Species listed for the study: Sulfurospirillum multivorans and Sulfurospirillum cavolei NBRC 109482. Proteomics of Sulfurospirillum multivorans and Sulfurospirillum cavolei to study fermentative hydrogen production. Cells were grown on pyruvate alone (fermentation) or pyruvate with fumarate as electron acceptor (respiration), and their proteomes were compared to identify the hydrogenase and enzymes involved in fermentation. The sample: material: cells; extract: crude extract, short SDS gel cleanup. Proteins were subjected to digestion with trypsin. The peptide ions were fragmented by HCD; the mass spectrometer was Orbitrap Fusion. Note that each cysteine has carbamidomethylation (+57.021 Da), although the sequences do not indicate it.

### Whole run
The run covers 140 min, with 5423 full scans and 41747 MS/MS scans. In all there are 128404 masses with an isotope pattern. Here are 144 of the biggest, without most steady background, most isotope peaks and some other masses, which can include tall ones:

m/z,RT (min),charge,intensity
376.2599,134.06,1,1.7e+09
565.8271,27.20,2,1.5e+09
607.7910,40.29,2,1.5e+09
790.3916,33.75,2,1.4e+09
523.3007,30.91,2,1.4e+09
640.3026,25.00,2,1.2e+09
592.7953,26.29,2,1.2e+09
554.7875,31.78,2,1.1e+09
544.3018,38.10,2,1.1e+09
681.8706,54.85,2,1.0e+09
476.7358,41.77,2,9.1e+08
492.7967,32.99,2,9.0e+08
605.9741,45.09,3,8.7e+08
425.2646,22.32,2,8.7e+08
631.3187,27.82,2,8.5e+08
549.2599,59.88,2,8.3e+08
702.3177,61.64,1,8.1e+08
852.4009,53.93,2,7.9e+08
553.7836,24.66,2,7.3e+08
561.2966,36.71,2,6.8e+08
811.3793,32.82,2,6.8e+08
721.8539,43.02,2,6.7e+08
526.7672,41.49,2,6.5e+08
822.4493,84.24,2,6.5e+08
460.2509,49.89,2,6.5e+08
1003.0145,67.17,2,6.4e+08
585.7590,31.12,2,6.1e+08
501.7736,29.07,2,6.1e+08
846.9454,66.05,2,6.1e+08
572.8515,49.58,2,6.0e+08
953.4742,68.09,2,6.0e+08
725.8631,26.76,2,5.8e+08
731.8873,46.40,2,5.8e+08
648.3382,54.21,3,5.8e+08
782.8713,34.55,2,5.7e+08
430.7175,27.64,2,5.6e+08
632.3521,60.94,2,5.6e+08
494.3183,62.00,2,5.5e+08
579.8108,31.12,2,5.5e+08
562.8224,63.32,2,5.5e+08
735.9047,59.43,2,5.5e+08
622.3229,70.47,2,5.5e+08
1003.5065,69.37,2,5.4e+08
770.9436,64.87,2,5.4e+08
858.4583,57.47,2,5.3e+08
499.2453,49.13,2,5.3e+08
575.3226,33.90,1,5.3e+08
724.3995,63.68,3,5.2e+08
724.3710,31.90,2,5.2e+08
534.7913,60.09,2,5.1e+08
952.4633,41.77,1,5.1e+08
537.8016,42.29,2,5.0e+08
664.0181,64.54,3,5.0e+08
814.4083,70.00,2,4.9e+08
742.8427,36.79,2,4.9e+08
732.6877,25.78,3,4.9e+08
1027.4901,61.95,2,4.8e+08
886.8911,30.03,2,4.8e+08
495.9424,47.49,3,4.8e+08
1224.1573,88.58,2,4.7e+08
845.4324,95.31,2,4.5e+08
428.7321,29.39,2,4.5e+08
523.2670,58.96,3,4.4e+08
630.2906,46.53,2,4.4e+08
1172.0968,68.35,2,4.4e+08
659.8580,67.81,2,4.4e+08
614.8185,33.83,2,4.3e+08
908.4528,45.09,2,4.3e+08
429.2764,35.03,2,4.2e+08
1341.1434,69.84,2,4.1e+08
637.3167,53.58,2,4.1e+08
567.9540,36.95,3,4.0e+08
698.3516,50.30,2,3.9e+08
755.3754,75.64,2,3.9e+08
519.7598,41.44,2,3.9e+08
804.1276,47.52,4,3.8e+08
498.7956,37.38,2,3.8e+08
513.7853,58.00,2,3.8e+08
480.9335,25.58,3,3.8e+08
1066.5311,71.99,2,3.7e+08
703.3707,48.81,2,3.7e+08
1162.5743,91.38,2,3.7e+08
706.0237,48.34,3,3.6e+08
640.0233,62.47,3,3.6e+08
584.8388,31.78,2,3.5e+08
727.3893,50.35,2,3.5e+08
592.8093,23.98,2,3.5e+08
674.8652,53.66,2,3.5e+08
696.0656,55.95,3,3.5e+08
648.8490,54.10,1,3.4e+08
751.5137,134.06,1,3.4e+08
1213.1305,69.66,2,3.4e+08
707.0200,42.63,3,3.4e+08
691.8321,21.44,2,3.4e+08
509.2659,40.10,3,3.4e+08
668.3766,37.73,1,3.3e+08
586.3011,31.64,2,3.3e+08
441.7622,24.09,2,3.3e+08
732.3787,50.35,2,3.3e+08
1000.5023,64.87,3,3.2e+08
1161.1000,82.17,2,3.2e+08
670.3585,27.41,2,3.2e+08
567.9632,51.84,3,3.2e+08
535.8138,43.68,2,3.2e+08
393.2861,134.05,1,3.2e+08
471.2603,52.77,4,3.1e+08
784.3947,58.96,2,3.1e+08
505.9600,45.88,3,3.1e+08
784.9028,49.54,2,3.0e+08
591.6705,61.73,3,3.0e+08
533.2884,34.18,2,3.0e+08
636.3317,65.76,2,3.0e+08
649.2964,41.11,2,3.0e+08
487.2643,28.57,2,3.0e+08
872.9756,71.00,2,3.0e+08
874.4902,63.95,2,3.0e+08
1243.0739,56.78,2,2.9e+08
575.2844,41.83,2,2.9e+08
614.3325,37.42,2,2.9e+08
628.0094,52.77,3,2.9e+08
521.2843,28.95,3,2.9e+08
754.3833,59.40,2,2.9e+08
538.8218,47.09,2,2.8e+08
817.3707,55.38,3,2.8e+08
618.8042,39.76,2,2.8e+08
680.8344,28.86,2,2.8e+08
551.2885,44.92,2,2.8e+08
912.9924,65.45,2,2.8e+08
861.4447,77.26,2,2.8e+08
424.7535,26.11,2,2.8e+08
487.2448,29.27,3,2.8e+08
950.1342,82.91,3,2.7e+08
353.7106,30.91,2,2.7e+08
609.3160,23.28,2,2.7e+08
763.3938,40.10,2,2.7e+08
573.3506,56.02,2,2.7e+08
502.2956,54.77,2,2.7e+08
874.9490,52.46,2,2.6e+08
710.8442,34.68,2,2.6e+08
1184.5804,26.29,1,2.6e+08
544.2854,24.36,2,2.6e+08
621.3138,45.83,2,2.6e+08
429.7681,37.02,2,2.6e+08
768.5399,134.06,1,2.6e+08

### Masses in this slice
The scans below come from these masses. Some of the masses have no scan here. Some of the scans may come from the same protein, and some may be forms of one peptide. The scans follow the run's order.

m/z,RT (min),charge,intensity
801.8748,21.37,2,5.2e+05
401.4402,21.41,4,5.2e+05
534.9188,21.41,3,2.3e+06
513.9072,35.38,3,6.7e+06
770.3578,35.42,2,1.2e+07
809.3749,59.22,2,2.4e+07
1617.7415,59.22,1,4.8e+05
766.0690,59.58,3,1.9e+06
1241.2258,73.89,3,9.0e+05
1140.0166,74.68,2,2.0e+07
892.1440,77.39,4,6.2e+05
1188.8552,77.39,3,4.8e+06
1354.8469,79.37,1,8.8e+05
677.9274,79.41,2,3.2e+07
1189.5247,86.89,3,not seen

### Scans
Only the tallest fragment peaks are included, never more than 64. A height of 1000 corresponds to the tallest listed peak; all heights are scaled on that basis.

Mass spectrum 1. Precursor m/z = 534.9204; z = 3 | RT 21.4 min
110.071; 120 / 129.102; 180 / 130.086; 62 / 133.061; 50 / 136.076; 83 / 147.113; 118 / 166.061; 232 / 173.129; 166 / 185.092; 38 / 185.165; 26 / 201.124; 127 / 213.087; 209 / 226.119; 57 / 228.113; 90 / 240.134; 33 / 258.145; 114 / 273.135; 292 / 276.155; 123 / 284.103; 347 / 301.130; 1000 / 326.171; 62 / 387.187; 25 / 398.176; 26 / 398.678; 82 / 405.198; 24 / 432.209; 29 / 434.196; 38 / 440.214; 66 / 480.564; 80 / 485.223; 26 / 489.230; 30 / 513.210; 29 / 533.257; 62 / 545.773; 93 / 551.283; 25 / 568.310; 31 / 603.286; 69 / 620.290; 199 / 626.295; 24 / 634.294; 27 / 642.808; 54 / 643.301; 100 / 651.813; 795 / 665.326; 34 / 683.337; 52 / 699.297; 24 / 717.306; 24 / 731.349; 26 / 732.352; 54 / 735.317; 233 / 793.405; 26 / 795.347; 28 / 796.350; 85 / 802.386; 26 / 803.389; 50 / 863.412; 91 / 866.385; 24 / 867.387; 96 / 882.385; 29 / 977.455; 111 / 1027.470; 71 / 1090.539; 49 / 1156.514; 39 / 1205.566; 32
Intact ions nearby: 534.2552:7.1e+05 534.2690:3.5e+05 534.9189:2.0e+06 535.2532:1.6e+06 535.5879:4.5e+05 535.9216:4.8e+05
Ranking:
- YHPDINKDSGAEEK: confident, 99%
Assigned peaks: 301.130 is b2; 651.813 is y12^2+; 273.135 is a2; 735.317 is y7; 213.087 is internal PD; 620.290 is y6; 129.102 is y1-H2O; 276.155 is y2; 110.071 is immonium H; 147.113 is y1; 258.145 is y2-H2O; 977.455 is y9; 643.301 is y12-NH3^2+; 545.773 is y10^2+; 863.412 is y8; 136.076 is immonium Y; 480.564 is y13^3+; 603.286 is y11^2+; 440.214 is internal PDIN; 326.171 is internal PDI; 533.257 is y5; 130.086 is y1-NH3; 642.808 is y12-H2O^2+; 683.337 is internal PDINKD; 1090.539 is y10; 185.092 is internal PD-CO; 1205.566 is y11; 568.310 is internal PDINK; 489.230 is y9^2+; 432.209 is y8^2+; 513.210 is b4; 387.187 is y3-H2O; 626.295 is b5; 717.306 is y7-H2O; 405.198 is y3

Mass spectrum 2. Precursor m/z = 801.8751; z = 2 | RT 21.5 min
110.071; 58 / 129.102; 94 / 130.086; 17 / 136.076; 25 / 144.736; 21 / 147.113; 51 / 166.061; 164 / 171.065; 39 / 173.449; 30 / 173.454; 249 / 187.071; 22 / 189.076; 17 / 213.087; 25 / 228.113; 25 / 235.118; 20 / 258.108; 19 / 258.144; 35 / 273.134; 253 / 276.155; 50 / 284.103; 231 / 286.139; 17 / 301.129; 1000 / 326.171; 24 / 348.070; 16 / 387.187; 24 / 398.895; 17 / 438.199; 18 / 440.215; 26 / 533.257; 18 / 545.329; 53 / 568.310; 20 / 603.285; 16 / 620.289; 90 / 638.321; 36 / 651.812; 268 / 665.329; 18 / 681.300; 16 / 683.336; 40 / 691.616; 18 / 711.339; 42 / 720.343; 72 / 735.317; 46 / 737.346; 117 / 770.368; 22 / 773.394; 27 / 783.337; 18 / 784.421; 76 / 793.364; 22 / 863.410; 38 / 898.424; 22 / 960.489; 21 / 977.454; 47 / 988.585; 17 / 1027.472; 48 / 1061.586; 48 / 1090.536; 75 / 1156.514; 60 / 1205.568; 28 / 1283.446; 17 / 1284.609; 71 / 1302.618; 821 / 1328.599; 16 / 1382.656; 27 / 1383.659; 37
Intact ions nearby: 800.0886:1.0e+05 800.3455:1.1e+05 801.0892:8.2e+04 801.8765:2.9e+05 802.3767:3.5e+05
Same neutral mass as scan 1, in a different charge state and at about the same time. Recurring here: that scan's y6, y7, y8, y9, y10, y11, y11^2+ and y12^2+.
Ranking:
- YHPDINKDSGAEEK: confident, 99%
Assigned peaks: 301.129 is b2; 1302.618 is y12; 651.812 is y12^2+; 273.134 is a2; 129.102 is y1-H2O; 620.289 is y6; 1090.536 is y10; 720.343 is y13^2+; 1284.609 is y12-H2O; 110.071 is immonium H; 147.113 is y1; 276.155 is y2; 977.454 is y9; 735.317 is y7; 711.339 is y13-H2O^2+; 683.336 is internal PDINKD; 863.410 is y8; 258.144 is y2-H2O; 1205.568 is y11; 440.215 is internal PDIN; 136.076 is immonium Y; 213.087 is internal PD; 326.171 is internal PDI; 387.187 is y3-H2O; 793.364 is p-NH3^2+; 235.118 is internal HP; 568.310 is internal PDINK; 258.108 is internal GAE; 533.257 is y5; 130.086 is y1-NH3; 603.285 is y11^2+

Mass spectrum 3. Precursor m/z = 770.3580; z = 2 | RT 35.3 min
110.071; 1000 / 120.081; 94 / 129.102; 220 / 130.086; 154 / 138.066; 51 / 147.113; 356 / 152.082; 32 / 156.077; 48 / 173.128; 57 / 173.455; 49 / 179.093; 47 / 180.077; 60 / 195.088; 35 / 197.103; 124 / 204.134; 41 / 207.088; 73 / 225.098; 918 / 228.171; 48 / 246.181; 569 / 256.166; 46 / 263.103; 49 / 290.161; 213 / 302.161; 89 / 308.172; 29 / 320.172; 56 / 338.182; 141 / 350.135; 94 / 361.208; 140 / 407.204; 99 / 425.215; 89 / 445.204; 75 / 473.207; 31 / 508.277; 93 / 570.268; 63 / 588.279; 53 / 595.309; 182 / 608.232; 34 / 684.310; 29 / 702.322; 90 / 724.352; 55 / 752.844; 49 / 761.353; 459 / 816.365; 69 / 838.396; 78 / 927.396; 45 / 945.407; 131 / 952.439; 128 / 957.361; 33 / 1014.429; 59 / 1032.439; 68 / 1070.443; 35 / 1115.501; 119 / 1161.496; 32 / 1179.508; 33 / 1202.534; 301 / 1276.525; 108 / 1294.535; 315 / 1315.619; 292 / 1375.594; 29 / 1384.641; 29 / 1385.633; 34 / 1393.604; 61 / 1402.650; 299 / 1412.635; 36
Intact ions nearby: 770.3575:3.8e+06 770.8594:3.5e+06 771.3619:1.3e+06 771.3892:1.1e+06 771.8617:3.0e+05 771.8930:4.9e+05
Ranking:
- HSLSYNNESFDVK: confident, 99%
Assigned peaks: 110.071 is immonium H; 225.098 is b2; 246.181 is y2; 761.353 is p-H2O^2+; 147.113 is y1; 1294.535 is b11; 1202.534 is y10; 1402.650 is y12; 1315.619 is y11; 129.102 is y1-H2O; 595.309 is y5; 130.086 is y1-NH3; 338.182 is b3; 361.208 is y3; 945.407 is b8; 952.439 is y8; 197.103 is a2; 1115.501 is y9; 1276.525 is b11-H2O; 407.204 is b4-H2O; 120.081 is immonium F; 350.135 is internal SFD; 508.277 is y4; 702.322 is b6; 425.215 is b4; 838.396 is y7; 207.088 is b2-H2O; 816.365 is b7; 1032.439 is b9; 570.268 is b5-H2O; 1393.604 is b12; 1014.429 is b9-H2O; 320.172 is b3-H2O; 724.352 is y6; 588.279 is b5; 263.103 is internal FD; 228.171 is y2-H2O; 927.396 is b8-H2O; 1385.633 is y12-NH3; 1179.508 is b10; 1161.496 is b10-H2O; 473.207 is b8^2+; 1375.594 is b12-H2O; 1384.641 is y12-H2O; 684.310 is b6-H2O

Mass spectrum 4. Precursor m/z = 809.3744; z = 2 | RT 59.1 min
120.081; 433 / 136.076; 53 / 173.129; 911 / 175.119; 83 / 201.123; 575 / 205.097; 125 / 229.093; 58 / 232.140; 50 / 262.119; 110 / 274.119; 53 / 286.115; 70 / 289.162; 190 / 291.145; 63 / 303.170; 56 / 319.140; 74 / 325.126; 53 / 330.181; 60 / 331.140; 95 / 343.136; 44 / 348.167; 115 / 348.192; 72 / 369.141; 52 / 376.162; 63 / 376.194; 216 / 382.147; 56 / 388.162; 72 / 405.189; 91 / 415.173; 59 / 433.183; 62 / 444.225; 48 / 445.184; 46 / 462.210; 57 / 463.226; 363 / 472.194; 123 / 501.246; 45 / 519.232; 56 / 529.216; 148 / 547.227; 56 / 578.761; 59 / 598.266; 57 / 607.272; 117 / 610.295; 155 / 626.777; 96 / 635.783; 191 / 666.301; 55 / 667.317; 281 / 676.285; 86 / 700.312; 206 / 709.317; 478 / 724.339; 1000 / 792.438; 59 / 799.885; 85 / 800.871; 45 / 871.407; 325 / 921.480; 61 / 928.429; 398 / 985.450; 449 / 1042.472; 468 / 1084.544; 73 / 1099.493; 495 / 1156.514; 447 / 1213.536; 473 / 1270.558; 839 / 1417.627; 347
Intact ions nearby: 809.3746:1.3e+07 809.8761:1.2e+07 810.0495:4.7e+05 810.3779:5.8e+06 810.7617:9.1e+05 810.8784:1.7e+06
Ranking:
- SIFGGGGGGGFGGFSSGGR: confident, 99%
Assigned peaks: 724.339 is y8; 173.129 is a2; 1270.558 is y16; 201.123 is b2; 1099.493 is y13; 709.317 is y17^2+; 1213.536 is y15; 1042.472 is y12; 985.450 is y11; 1156.514 is y14; 120.081 is immonium F; 928.429 is y10; 463.226 is y5; 1417.627 is y17; 871.407 is y9; 667.317 is y7; 376.194 is y4; 700.312 is y17-H2O^2+; 635.783 is y16^2+; 289.162 is y3; 610.295 is y6; 205.097 is internal FG; 607.272 is y15^2+; 262.119 is internal FGG; 626.777 is y16-H2O^2+; 175.119 is y1; 319.140 is internal FGGG; 348.192 is b3; 330.181 is b3-H2O; 578.761 is y14^2+; 229.093 is internal GGGG; 598.266 is y15-H2O^2+; 232.140 is y2; 444.225 is b5-H2O; 501.246 is b6-H2O

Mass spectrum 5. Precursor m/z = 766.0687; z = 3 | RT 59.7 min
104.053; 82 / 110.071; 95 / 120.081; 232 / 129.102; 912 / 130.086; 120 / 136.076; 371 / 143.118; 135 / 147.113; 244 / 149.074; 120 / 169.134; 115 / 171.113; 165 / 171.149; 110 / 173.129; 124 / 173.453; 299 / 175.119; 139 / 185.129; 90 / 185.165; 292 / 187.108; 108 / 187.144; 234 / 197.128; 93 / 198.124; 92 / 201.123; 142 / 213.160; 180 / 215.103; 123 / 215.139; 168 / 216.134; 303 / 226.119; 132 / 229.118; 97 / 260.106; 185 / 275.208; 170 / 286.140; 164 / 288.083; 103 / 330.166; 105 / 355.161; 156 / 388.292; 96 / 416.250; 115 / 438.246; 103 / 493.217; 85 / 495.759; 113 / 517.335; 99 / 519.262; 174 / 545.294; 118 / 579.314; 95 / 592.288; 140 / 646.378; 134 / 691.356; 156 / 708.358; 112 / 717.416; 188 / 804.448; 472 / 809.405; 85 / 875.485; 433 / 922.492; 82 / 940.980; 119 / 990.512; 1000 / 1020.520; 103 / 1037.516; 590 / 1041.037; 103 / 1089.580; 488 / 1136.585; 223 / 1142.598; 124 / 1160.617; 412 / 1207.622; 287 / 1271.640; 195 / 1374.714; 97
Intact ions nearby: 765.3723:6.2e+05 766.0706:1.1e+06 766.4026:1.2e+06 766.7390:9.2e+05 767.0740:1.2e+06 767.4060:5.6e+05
Ranking:
- SKSLYETLDVAVDASAEEIKK: confident, 99%
Assigned peaks: 990.512 is y9; 129.102 is y1-H2O; 1037.516 is b9; 1089.580 is y10; 804.448 is y7; 875.485 is y8; 1160.617 is y11; 136.076 is immonium Y; 216.134 is b2; 1207.622 is b11; 147.113 is y1; 187.144 is internal TL-CO; 1136.585 is b10; 717.416 is y6; 519.262 is b9^2+; 275.208 is y2; 215.139 is internal TL; 171.113 is internal VA; 286.140 is b3-NH3; 201.123 is internal SL; 143.118 is internal VA-CO; 646.378 is y5; 173.129 is internal SL-CO; 1142.598 is y11-H2O; 215.103 is internal DV; 130.086 is y1-NH3; 940.980 is y17^2+; 545.294 is y10^2+; 416.250 is b4; 495.759 is y9^2+; 708.358 is b6; 187.108 is internal DV-CO; 330.166 is internal TLD; 438.246 is y8^2+; 1041.037 is y19^2+; 517.335 is y4; 229.118 is internal LD; 1374.714 is y13; 388.292 is y3; 579.314 is b5; 197.128 is internal TL-H2O; 198.124 is b2-H2O; 809.405 is b7; 922.492 is b8

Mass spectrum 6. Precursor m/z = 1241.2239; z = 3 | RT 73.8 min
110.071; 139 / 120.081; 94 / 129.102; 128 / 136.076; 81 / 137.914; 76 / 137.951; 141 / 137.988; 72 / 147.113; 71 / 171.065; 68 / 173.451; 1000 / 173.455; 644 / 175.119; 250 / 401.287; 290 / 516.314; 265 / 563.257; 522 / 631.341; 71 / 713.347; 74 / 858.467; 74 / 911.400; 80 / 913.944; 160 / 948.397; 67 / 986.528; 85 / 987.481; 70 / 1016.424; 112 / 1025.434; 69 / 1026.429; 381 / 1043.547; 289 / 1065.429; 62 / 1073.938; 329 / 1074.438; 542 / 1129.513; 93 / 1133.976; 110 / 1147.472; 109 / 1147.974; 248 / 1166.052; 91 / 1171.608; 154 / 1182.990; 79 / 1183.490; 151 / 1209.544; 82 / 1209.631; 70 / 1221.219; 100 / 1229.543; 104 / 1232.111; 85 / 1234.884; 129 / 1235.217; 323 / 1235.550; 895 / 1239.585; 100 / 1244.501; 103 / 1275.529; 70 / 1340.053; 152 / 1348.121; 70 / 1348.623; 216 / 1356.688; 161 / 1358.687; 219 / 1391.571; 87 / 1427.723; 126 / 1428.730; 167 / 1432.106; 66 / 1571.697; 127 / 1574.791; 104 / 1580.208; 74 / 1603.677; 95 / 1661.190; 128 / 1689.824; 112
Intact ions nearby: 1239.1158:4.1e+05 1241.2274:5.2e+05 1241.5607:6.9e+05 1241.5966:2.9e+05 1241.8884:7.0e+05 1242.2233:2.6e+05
Ranking:
- RQYDQYGDSMFGGQNFHDFANAQGGANLDDILR isolated at M+1: fairly confident, 85%
Assigned peaks: 1235.550 is p-NH3^3+ iso1; 1074.438 is b18^2+ iso1; 563.257 is b4; 1026.429 is b8; 1073.938 is b18^2+; 1235.217 is p-NH3^3+; 401.287 is y3; 1043.547 is y10; 516.314 is y4; 175.119 is y1; 1147.974 is b19^2+ iso1; 1348.623 is y25^2+ iso1; 1428.730 is y14 iso1; 1356.688 is y13; 913.944 is y17^2+; 1171.608 is y11; 1183.490 is b20^2+ iso1; 110.071 is immonium H; 1234.884 is p-H2O^3+; 1427.723 is y14; 1016.424 is b17^2+; 1689.824 is y16; 1147.472 is b19^2+; 1574.791 is y15; 1244.501 is b10; 120.081 is immonium F; 1391.571 is b11; 986.528 is y9; 136.076 is immonium Y; 911.400 is b7; 1182.990 is b20^2+; 858.467 is y7; 631.341 is y5; 987.481 is y18^2+; 1348.121 is y25^2+; 1275.529 is b22^2+; 1432.106 is b26^2+; 1065.429 is b18-NH3^2+

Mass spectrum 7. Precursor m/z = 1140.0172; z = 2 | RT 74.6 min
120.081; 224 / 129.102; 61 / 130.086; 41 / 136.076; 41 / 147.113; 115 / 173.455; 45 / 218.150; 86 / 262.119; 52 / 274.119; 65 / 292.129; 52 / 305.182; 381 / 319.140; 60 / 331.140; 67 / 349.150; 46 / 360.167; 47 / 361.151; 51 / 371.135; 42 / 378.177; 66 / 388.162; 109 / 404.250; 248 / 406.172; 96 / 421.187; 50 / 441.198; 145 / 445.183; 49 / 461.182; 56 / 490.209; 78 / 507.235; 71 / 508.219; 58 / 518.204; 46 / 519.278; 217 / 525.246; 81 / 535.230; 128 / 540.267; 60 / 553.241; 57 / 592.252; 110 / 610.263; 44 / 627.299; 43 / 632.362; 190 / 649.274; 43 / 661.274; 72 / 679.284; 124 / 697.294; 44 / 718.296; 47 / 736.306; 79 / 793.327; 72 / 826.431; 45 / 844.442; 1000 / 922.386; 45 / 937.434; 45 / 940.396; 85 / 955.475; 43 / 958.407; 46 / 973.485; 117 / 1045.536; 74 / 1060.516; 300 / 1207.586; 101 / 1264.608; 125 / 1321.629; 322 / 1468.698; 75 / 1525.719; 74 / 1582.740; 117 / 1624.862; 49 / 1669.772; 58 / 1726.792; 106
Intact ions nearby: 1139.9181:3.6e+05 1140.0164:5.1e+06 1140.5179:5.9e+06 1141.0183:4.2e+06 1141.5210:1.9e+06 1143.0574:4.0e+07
Ranking:
- GGFGSFGSGGFGGFSEPDLDVSAK: confident, 99%
Assigned peaks: 844.442 is y8; 305.182 is y3; 1321.629 is y13; 1060.516 is y10; 404.250 is y4; 120.081 is immonium F; 519.278 is y5; 632.362 is y6; 441.198 is internal PDLD; 535.230 is b6-H2O; 1264.608 is y12; 679.284 is b8-H2O; 973.485 is y9; 1582.740 is y16; 147.113 is y1; 592.252 is b7-H2O; 388.162 is b5-H2O; 1726.792 is y18; 1207.586 is y11; 406.172 is b5; 218.150 is y2; 940.396 is b11-H2O; 525.246 is a6; 736.306 is b9-H2O; 1468.698 is y14; 1525.719 is y15; 793.327 is b10-H2O; 378.177 is a5; 274.119 is internal FGS-H2O; 129.102 is y1-H2O; 319.140 is b4; 540.267 is internal PDLDV; 1669.772 is y17; 553.241 is b6; 262.119 is b3; 292.129 is internal FGS; 349.150 is internal GFGS; 958.407 is b11; 937.434 is y19^2+; 826.431 is y8-H2O; 610.263 is b7; 697.294 is b8; 955.475 is y9-H2O; 627.299 is internal PDLDVS; 130.086 is y1-NH3

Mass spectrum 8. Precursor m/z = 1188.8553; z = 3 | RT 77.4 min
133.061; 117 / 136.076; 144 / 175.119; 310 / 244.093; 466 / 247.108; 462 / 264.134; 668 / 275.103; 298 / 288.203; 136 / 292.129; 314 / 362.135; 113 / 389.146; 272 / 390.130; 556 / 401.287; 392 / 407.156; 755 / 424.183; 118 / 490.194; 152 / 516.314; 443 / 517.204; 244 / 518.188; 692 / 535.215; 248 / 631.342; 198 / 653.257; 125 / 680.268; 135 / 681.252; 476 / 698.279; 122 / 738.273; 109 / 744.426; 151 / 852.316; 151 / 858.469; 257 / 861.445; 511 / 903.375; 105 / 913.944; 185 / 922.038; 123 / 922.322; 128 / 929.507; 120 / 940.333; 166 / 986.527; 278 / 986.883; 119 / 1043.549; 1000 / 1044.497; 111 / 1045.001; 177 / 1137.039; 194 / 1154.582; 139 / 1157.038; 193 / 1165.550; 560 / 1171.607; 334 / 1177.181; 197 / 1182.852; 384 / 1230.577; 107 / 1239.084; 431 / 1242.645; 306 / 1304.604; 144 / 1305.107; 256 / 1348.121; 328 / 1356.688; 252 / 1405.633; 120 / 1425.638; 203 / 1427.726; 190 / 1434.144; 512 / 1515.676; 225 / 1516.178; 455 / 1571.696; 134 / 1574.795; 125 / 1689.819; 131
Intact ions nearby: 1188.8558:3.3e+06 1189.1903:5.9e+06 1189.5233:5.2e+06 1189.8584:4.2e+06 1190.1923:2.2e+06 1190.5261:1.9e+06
Ranking:
- QYDQYGDSMFGGQNFHDFANAQGGANLDDILR: confident, 99%
Assigned peaks: 1043.549 is y10; 407.156 is b3; 518.188 is b4-NH3; 264.134 is a2; 1165.550 is y22^2+; 390.130 is b3-NH3; 1434.144 is y27^2+; 681.252 is b5-NH3; 244.093 is internal DQ; 1516.178 is y28^2+ iso1; 516.314 is y4; 1239.084 is y23^2+; 401.287 is y3; 1182.852 is p-H2O^3+; 1171.607 is y11; 1348.121 is y25^2+; 292.129 is b2; 175.119 is y1; 1242.645 is y12; 275.103 is b2-NH3; 986.527 is y9; 389.146 is b3-H2O; 858.469 is y7; 1305.107 is y24^2+ iso1; 1356.688 is y13; 535.215 is b4; 517.204 is b4-H2O; 1515.676 is y28^2+; 1425.638 is y27-NH3^2+; 631.342 is y5; 1137.039 is y21^2+; 1157.038 is y22-NH3^2+; 1427.726 is y14; 913.944 is y17^2+; 1045.001 is y19^2+ iso1; 940.333 is b8-NH3; 852.316 is b7-H2O; 744.426 is y6; 136.076 is immonium Y; 1304.604 is y24^2+; 1154.582 is y11-NH3; 288.203 is y2; 680.268 is b5-H2O; 1689.819 is y16; 1574.795 is y15; 698.279 is b5; 929.507 is y8; 1405.633 is y26^2+; 986.883 is b17-H2O^2+; 1044.497 is y19^2+; 738.273 is b6-NH3; 1230.577 is y23-NH3^2+

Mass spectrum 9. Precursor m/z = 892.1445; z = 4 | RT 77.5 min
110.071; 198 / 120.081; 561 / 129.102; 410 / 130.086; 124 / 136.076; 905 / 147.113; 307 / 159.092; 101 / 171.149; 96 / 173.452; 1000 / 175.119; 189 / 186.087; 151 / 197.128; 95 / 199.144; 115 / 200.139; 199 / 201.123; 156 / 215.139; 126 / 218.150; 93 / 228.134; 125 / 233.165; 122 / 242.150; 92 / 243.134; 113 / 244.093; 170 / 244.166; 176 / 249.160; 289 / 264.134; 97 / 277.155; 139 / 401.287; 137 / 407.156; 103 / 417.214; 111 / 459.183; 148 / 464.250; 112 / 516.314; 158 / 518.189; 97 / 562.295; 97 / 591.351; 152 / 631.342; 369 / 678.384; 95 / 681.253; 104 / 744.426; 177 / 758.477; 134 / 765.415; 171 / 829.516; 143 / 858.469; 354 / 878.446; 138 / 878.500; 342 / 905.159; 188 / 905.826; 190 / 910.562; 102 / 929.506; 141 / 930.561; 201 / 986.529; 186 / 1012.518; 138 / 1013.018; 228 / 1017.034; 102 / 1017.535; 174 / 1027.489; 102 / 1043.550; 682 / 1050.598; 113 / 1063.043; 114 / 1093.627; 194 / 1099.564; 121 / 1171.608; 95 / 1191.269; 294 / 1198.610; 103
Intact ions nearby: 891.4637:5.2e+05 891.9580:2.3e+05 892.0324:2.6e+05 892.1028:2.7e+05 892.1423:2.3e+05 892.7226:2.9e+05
Ranking:
- QYDQYGDSMFGGQNFHDFANAQGGANLDDILR isolated at M+1: fairly confident, 85%
Assigned peaks: 136.076 is immonium Y; 1043.550 is y10; 120.081 is immonium F; 631.342 is y5; 858.469 is y7; 110.071 is immonium H; 175.119 is y1; 986.529 is y9; 744.426 is y6; 516.314 is y4; 186.087 is internal GGA; 929.506 is y8; 401.287 is y3; 681.253 is b5-NH3; 407.156 is b3; 518.189 is b4-NH3; 264.134 is a2; 1171.608 is y11

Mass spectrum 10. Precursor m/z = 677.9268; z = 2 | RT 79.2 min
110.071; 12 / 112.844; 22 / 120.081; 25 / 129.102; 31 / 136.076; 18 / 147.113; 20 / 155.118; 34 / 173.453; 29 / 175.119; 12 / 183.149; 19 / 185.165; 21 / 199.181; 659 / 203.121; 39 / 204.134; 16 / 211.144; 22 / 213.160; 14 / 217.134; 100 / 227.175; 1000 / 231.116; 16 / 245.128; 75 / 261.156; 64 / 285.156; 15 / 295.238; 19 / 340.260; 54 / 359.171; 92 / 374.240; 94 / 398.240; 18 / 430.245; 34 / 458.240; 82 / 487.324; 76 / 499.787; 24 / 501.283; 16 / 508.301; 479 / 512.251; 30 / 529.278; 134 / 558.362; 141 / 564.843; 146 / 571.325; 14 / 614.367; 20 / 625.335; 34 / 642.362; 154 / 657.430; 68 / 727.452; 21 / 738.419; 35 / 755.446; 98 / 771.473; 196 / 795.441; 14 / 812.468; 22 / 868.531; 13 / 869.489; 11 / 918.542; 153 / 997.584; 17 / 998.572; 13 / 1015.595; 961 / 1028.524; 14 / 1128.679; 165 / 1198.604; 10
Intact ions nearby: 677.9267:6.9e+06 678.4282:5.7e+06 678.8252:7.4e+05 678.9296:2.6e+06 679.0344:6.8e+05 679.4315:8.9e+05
Ranking:
- IIIPFNVAILGGK: confident, 99%
Assigned peaks: 227.175 is b2; 1015.595 is y10; 199.181 is a2; 508.301 is y10^2+; 771.473 is y8; 1128.679 is y11; 642.362 is internal PFNVAI; 918.542 is y9; 564.843 is y11^2+; 558.362 is y6; 529.278 is internal PFNVA; 217.134 is internal PF-CO; 374.240 is y4; 359.171 is internal PFN; 458.240 is internal PFNV; 487.324 is y5; 245.128 is internal PF; 657.430 is y7; 261.156 is y3; 340.260 is b3; 129.102 is y1-H2O; 120.081 is immonium F; 499.787 is y10-NH3^2+; 211.144 is internal IP; 147.113 is y1; 183.149 is internal IP-CO; 398.240 is internal NVAI; 204.134 is y2; 285.156 is internal NVA; 998.572 is y10-NH3; 868.531 is b8

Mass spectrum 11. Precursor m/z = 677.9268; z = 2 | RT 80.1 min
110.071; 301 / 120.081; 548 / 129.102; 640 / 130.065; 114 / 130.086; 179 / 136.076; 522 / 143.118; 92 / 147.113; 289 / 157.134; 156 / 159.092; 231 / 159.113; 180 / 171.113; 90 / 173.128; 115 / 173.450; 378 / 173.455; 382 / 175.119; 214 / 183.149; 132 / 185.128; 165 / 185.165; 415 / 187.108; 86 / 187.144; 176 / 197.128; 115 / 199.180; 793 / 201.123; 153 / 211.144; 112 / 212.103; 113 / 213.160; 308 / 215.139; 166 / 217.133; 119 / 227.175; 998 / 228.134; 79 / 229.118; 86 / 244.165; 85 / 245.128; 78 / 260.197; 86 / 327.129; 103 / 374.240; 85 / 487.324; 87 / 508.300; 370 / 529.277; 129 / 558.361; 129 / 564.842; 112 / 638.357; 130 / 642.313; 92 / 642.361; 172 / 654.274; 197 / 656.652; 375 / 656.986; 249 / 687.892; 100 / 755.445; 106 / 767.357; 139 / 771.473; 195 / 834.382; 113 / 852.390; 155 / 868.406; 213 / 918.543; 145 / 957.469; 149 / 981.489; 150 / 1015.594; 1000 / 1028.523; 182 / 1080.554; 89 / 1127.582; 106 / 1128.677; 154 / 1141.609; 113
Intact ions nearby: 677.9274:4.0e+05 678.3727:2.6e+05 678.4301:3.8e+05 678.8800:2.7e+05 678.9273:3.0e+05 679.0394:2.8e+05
Same precursor as scan 10. The peaks in common include that scan's y5, y6, y8, y9, y10, y10^2+, y11 and y11^2+.
Ranking:
- IIIPFNVAILGGK: confident, 99%
Assigned peaks: 1015.594 is y10; 227.175 is b2; 199.180 is a2; 129.102 is y1-H2O; 120.081 is immonium F; 508.300 is y10^2+; 147.113 is y1; 771.473 is y8; 130.086 is y1-NH3; 642.361 is internal PFNVAI; 1128.677 is y11; 918.543 is y9; 558.361 is y6; 529.277 is internal PFNVA; 564.842 is y11^2+; 487.324 is y5; 187.108 is y2-NH3; 374.240 is y4; 228.134 is internal LGG

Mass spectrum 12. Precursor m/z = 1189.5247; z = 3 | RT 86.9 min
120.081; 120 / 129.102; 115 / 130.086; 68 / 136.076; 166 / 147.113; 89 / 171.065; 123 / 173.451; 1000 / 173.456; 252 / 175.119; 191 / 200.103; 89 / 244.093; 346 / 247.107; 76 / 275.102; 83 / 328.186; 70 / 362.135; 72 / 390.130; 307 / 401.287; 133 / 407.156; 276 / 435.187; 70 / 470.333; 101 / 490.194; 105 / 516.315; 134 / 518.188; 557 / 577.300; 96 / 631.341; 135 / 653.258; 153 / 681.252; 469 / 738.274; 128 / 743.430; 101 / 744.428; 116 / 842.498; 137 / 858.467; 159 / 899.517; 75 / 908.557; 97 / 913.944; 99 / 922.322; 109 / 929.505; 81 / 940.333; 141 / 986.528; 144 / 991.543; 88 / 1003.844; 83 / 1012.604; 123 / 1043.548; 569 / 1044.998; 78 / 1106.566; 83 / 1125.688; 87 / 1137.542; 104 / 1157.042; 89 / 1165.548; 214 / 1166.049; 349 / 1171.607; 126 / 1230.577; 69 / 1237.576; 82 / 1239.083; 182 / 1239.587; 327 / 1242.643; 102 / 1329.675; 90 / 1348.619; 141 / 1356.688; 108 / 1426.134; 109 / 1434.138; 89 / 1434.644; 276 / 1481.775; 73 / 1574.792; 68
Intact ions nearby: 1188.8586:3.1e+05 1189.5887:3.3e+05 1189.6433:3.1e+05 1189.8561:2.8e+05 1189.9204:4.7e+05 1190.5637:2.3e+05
Ranking:
- QYDQYGDSMFGGQNFHDFANAQGGANLDDILR isolated at M+2: fairly confident, 85%
- QYDQYGDSMFGGQN[Deamidated]FHDFANAQGGANLDDILR isolated at M+1: doubtful, 10%
The 1 Da shift has two readings: isotope or deamidation.
Assigned peaks (first sequence): 1043.548 is y10; 518.188 is b4-NH3; 681.252 is b5-NH3; 1166.049 is y22^2+ iso1; 244.093 is internal DQ; 1239.587 is y23^2+ iso1; 390.130 is b3-NH3; 1434.644 is y27^2+ iso1; 407.156 is b3; 1165.548 is y22^2+; 175.119 is y1; 1239.083 is y23^2+; 136.076 is immonium Y; 858.467 is y7; 986.528 is y9; 940.333 is b8-NH3; 631.341 is y5; 516.315 is y4; 401.287 is y3; 738.274 is b6-NH3; 1171.607 is y11; 120.081 is immonium F; 744.428 is y6; 1356.688 is y13; 1242.643 is y12; 913.944 is y17^2+; 577.300 is y11-H2O^2+; 1157.042 is y22-NH3^2+; 200.103 is internal AQ; 1434.138 is y27^2+; 275.102 is b2-NH3; 929.505 is y8; 1230.577 is y23-NH3^2+; 1574.792 is y15

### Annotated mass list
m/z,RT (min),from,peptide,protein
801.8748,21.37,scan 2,YHPDINKDSGAEEK,cbpA
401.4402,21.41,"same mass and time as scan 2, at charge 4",YHPDINKDSGAEEK,cbpA
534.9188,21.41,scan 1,YHPDINKDSGAEEK,cbpA
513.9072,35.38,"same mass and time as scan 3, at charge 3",HSLSYNNESFDVK,cbpA
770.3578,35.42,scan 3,HSLSYNNESFDVK,cbpA
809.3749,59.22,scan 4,SIFGGGGGGGFGGFSSGGR,cbpA
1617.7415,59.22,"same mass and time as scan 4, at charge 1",SIFGGGGGGGFGGFSSGGR,cbpA
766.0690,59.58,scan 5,SKSLYETLDVAVDASAEEIKK,cbpA
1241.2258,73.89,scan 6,RQYDQYGDSMFGGQNFHDFANAQGGANLDDILR isolated at M+1,cbpA
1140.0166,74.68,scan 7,GGFGSFGSGGFGGFSEPDLDVSAK,cbpA
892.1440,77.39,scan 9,QYDQYGDSMFGGQNFHDFANAQGGANLDDILR isolated at M+1,cbpA
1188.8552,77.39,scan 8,QYDQYGDSMFGGQNFHDFANAQGGANLDDILR,cbpA
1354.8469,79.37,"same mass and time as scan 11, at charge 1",IIIPFNVAILGGK,cbpA
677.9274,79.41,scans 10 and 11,IIIPFNVAILGGK,cbpA
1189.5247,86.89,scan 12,QYDQYGDSMFGGQNFHDFANAQGGANLDDILR isolated at M+2,cbpA

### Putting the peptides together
- Scans 1, 2, 3, 4, 5, 6, 7, 8, 9, 10, 11 and 12: 8 peptides of Curved DNA-binding protein CbpA (cbpA, A0AA86AMX5). These scans cover residues 2-22, 31-44 and 62-163 of its 295 residues.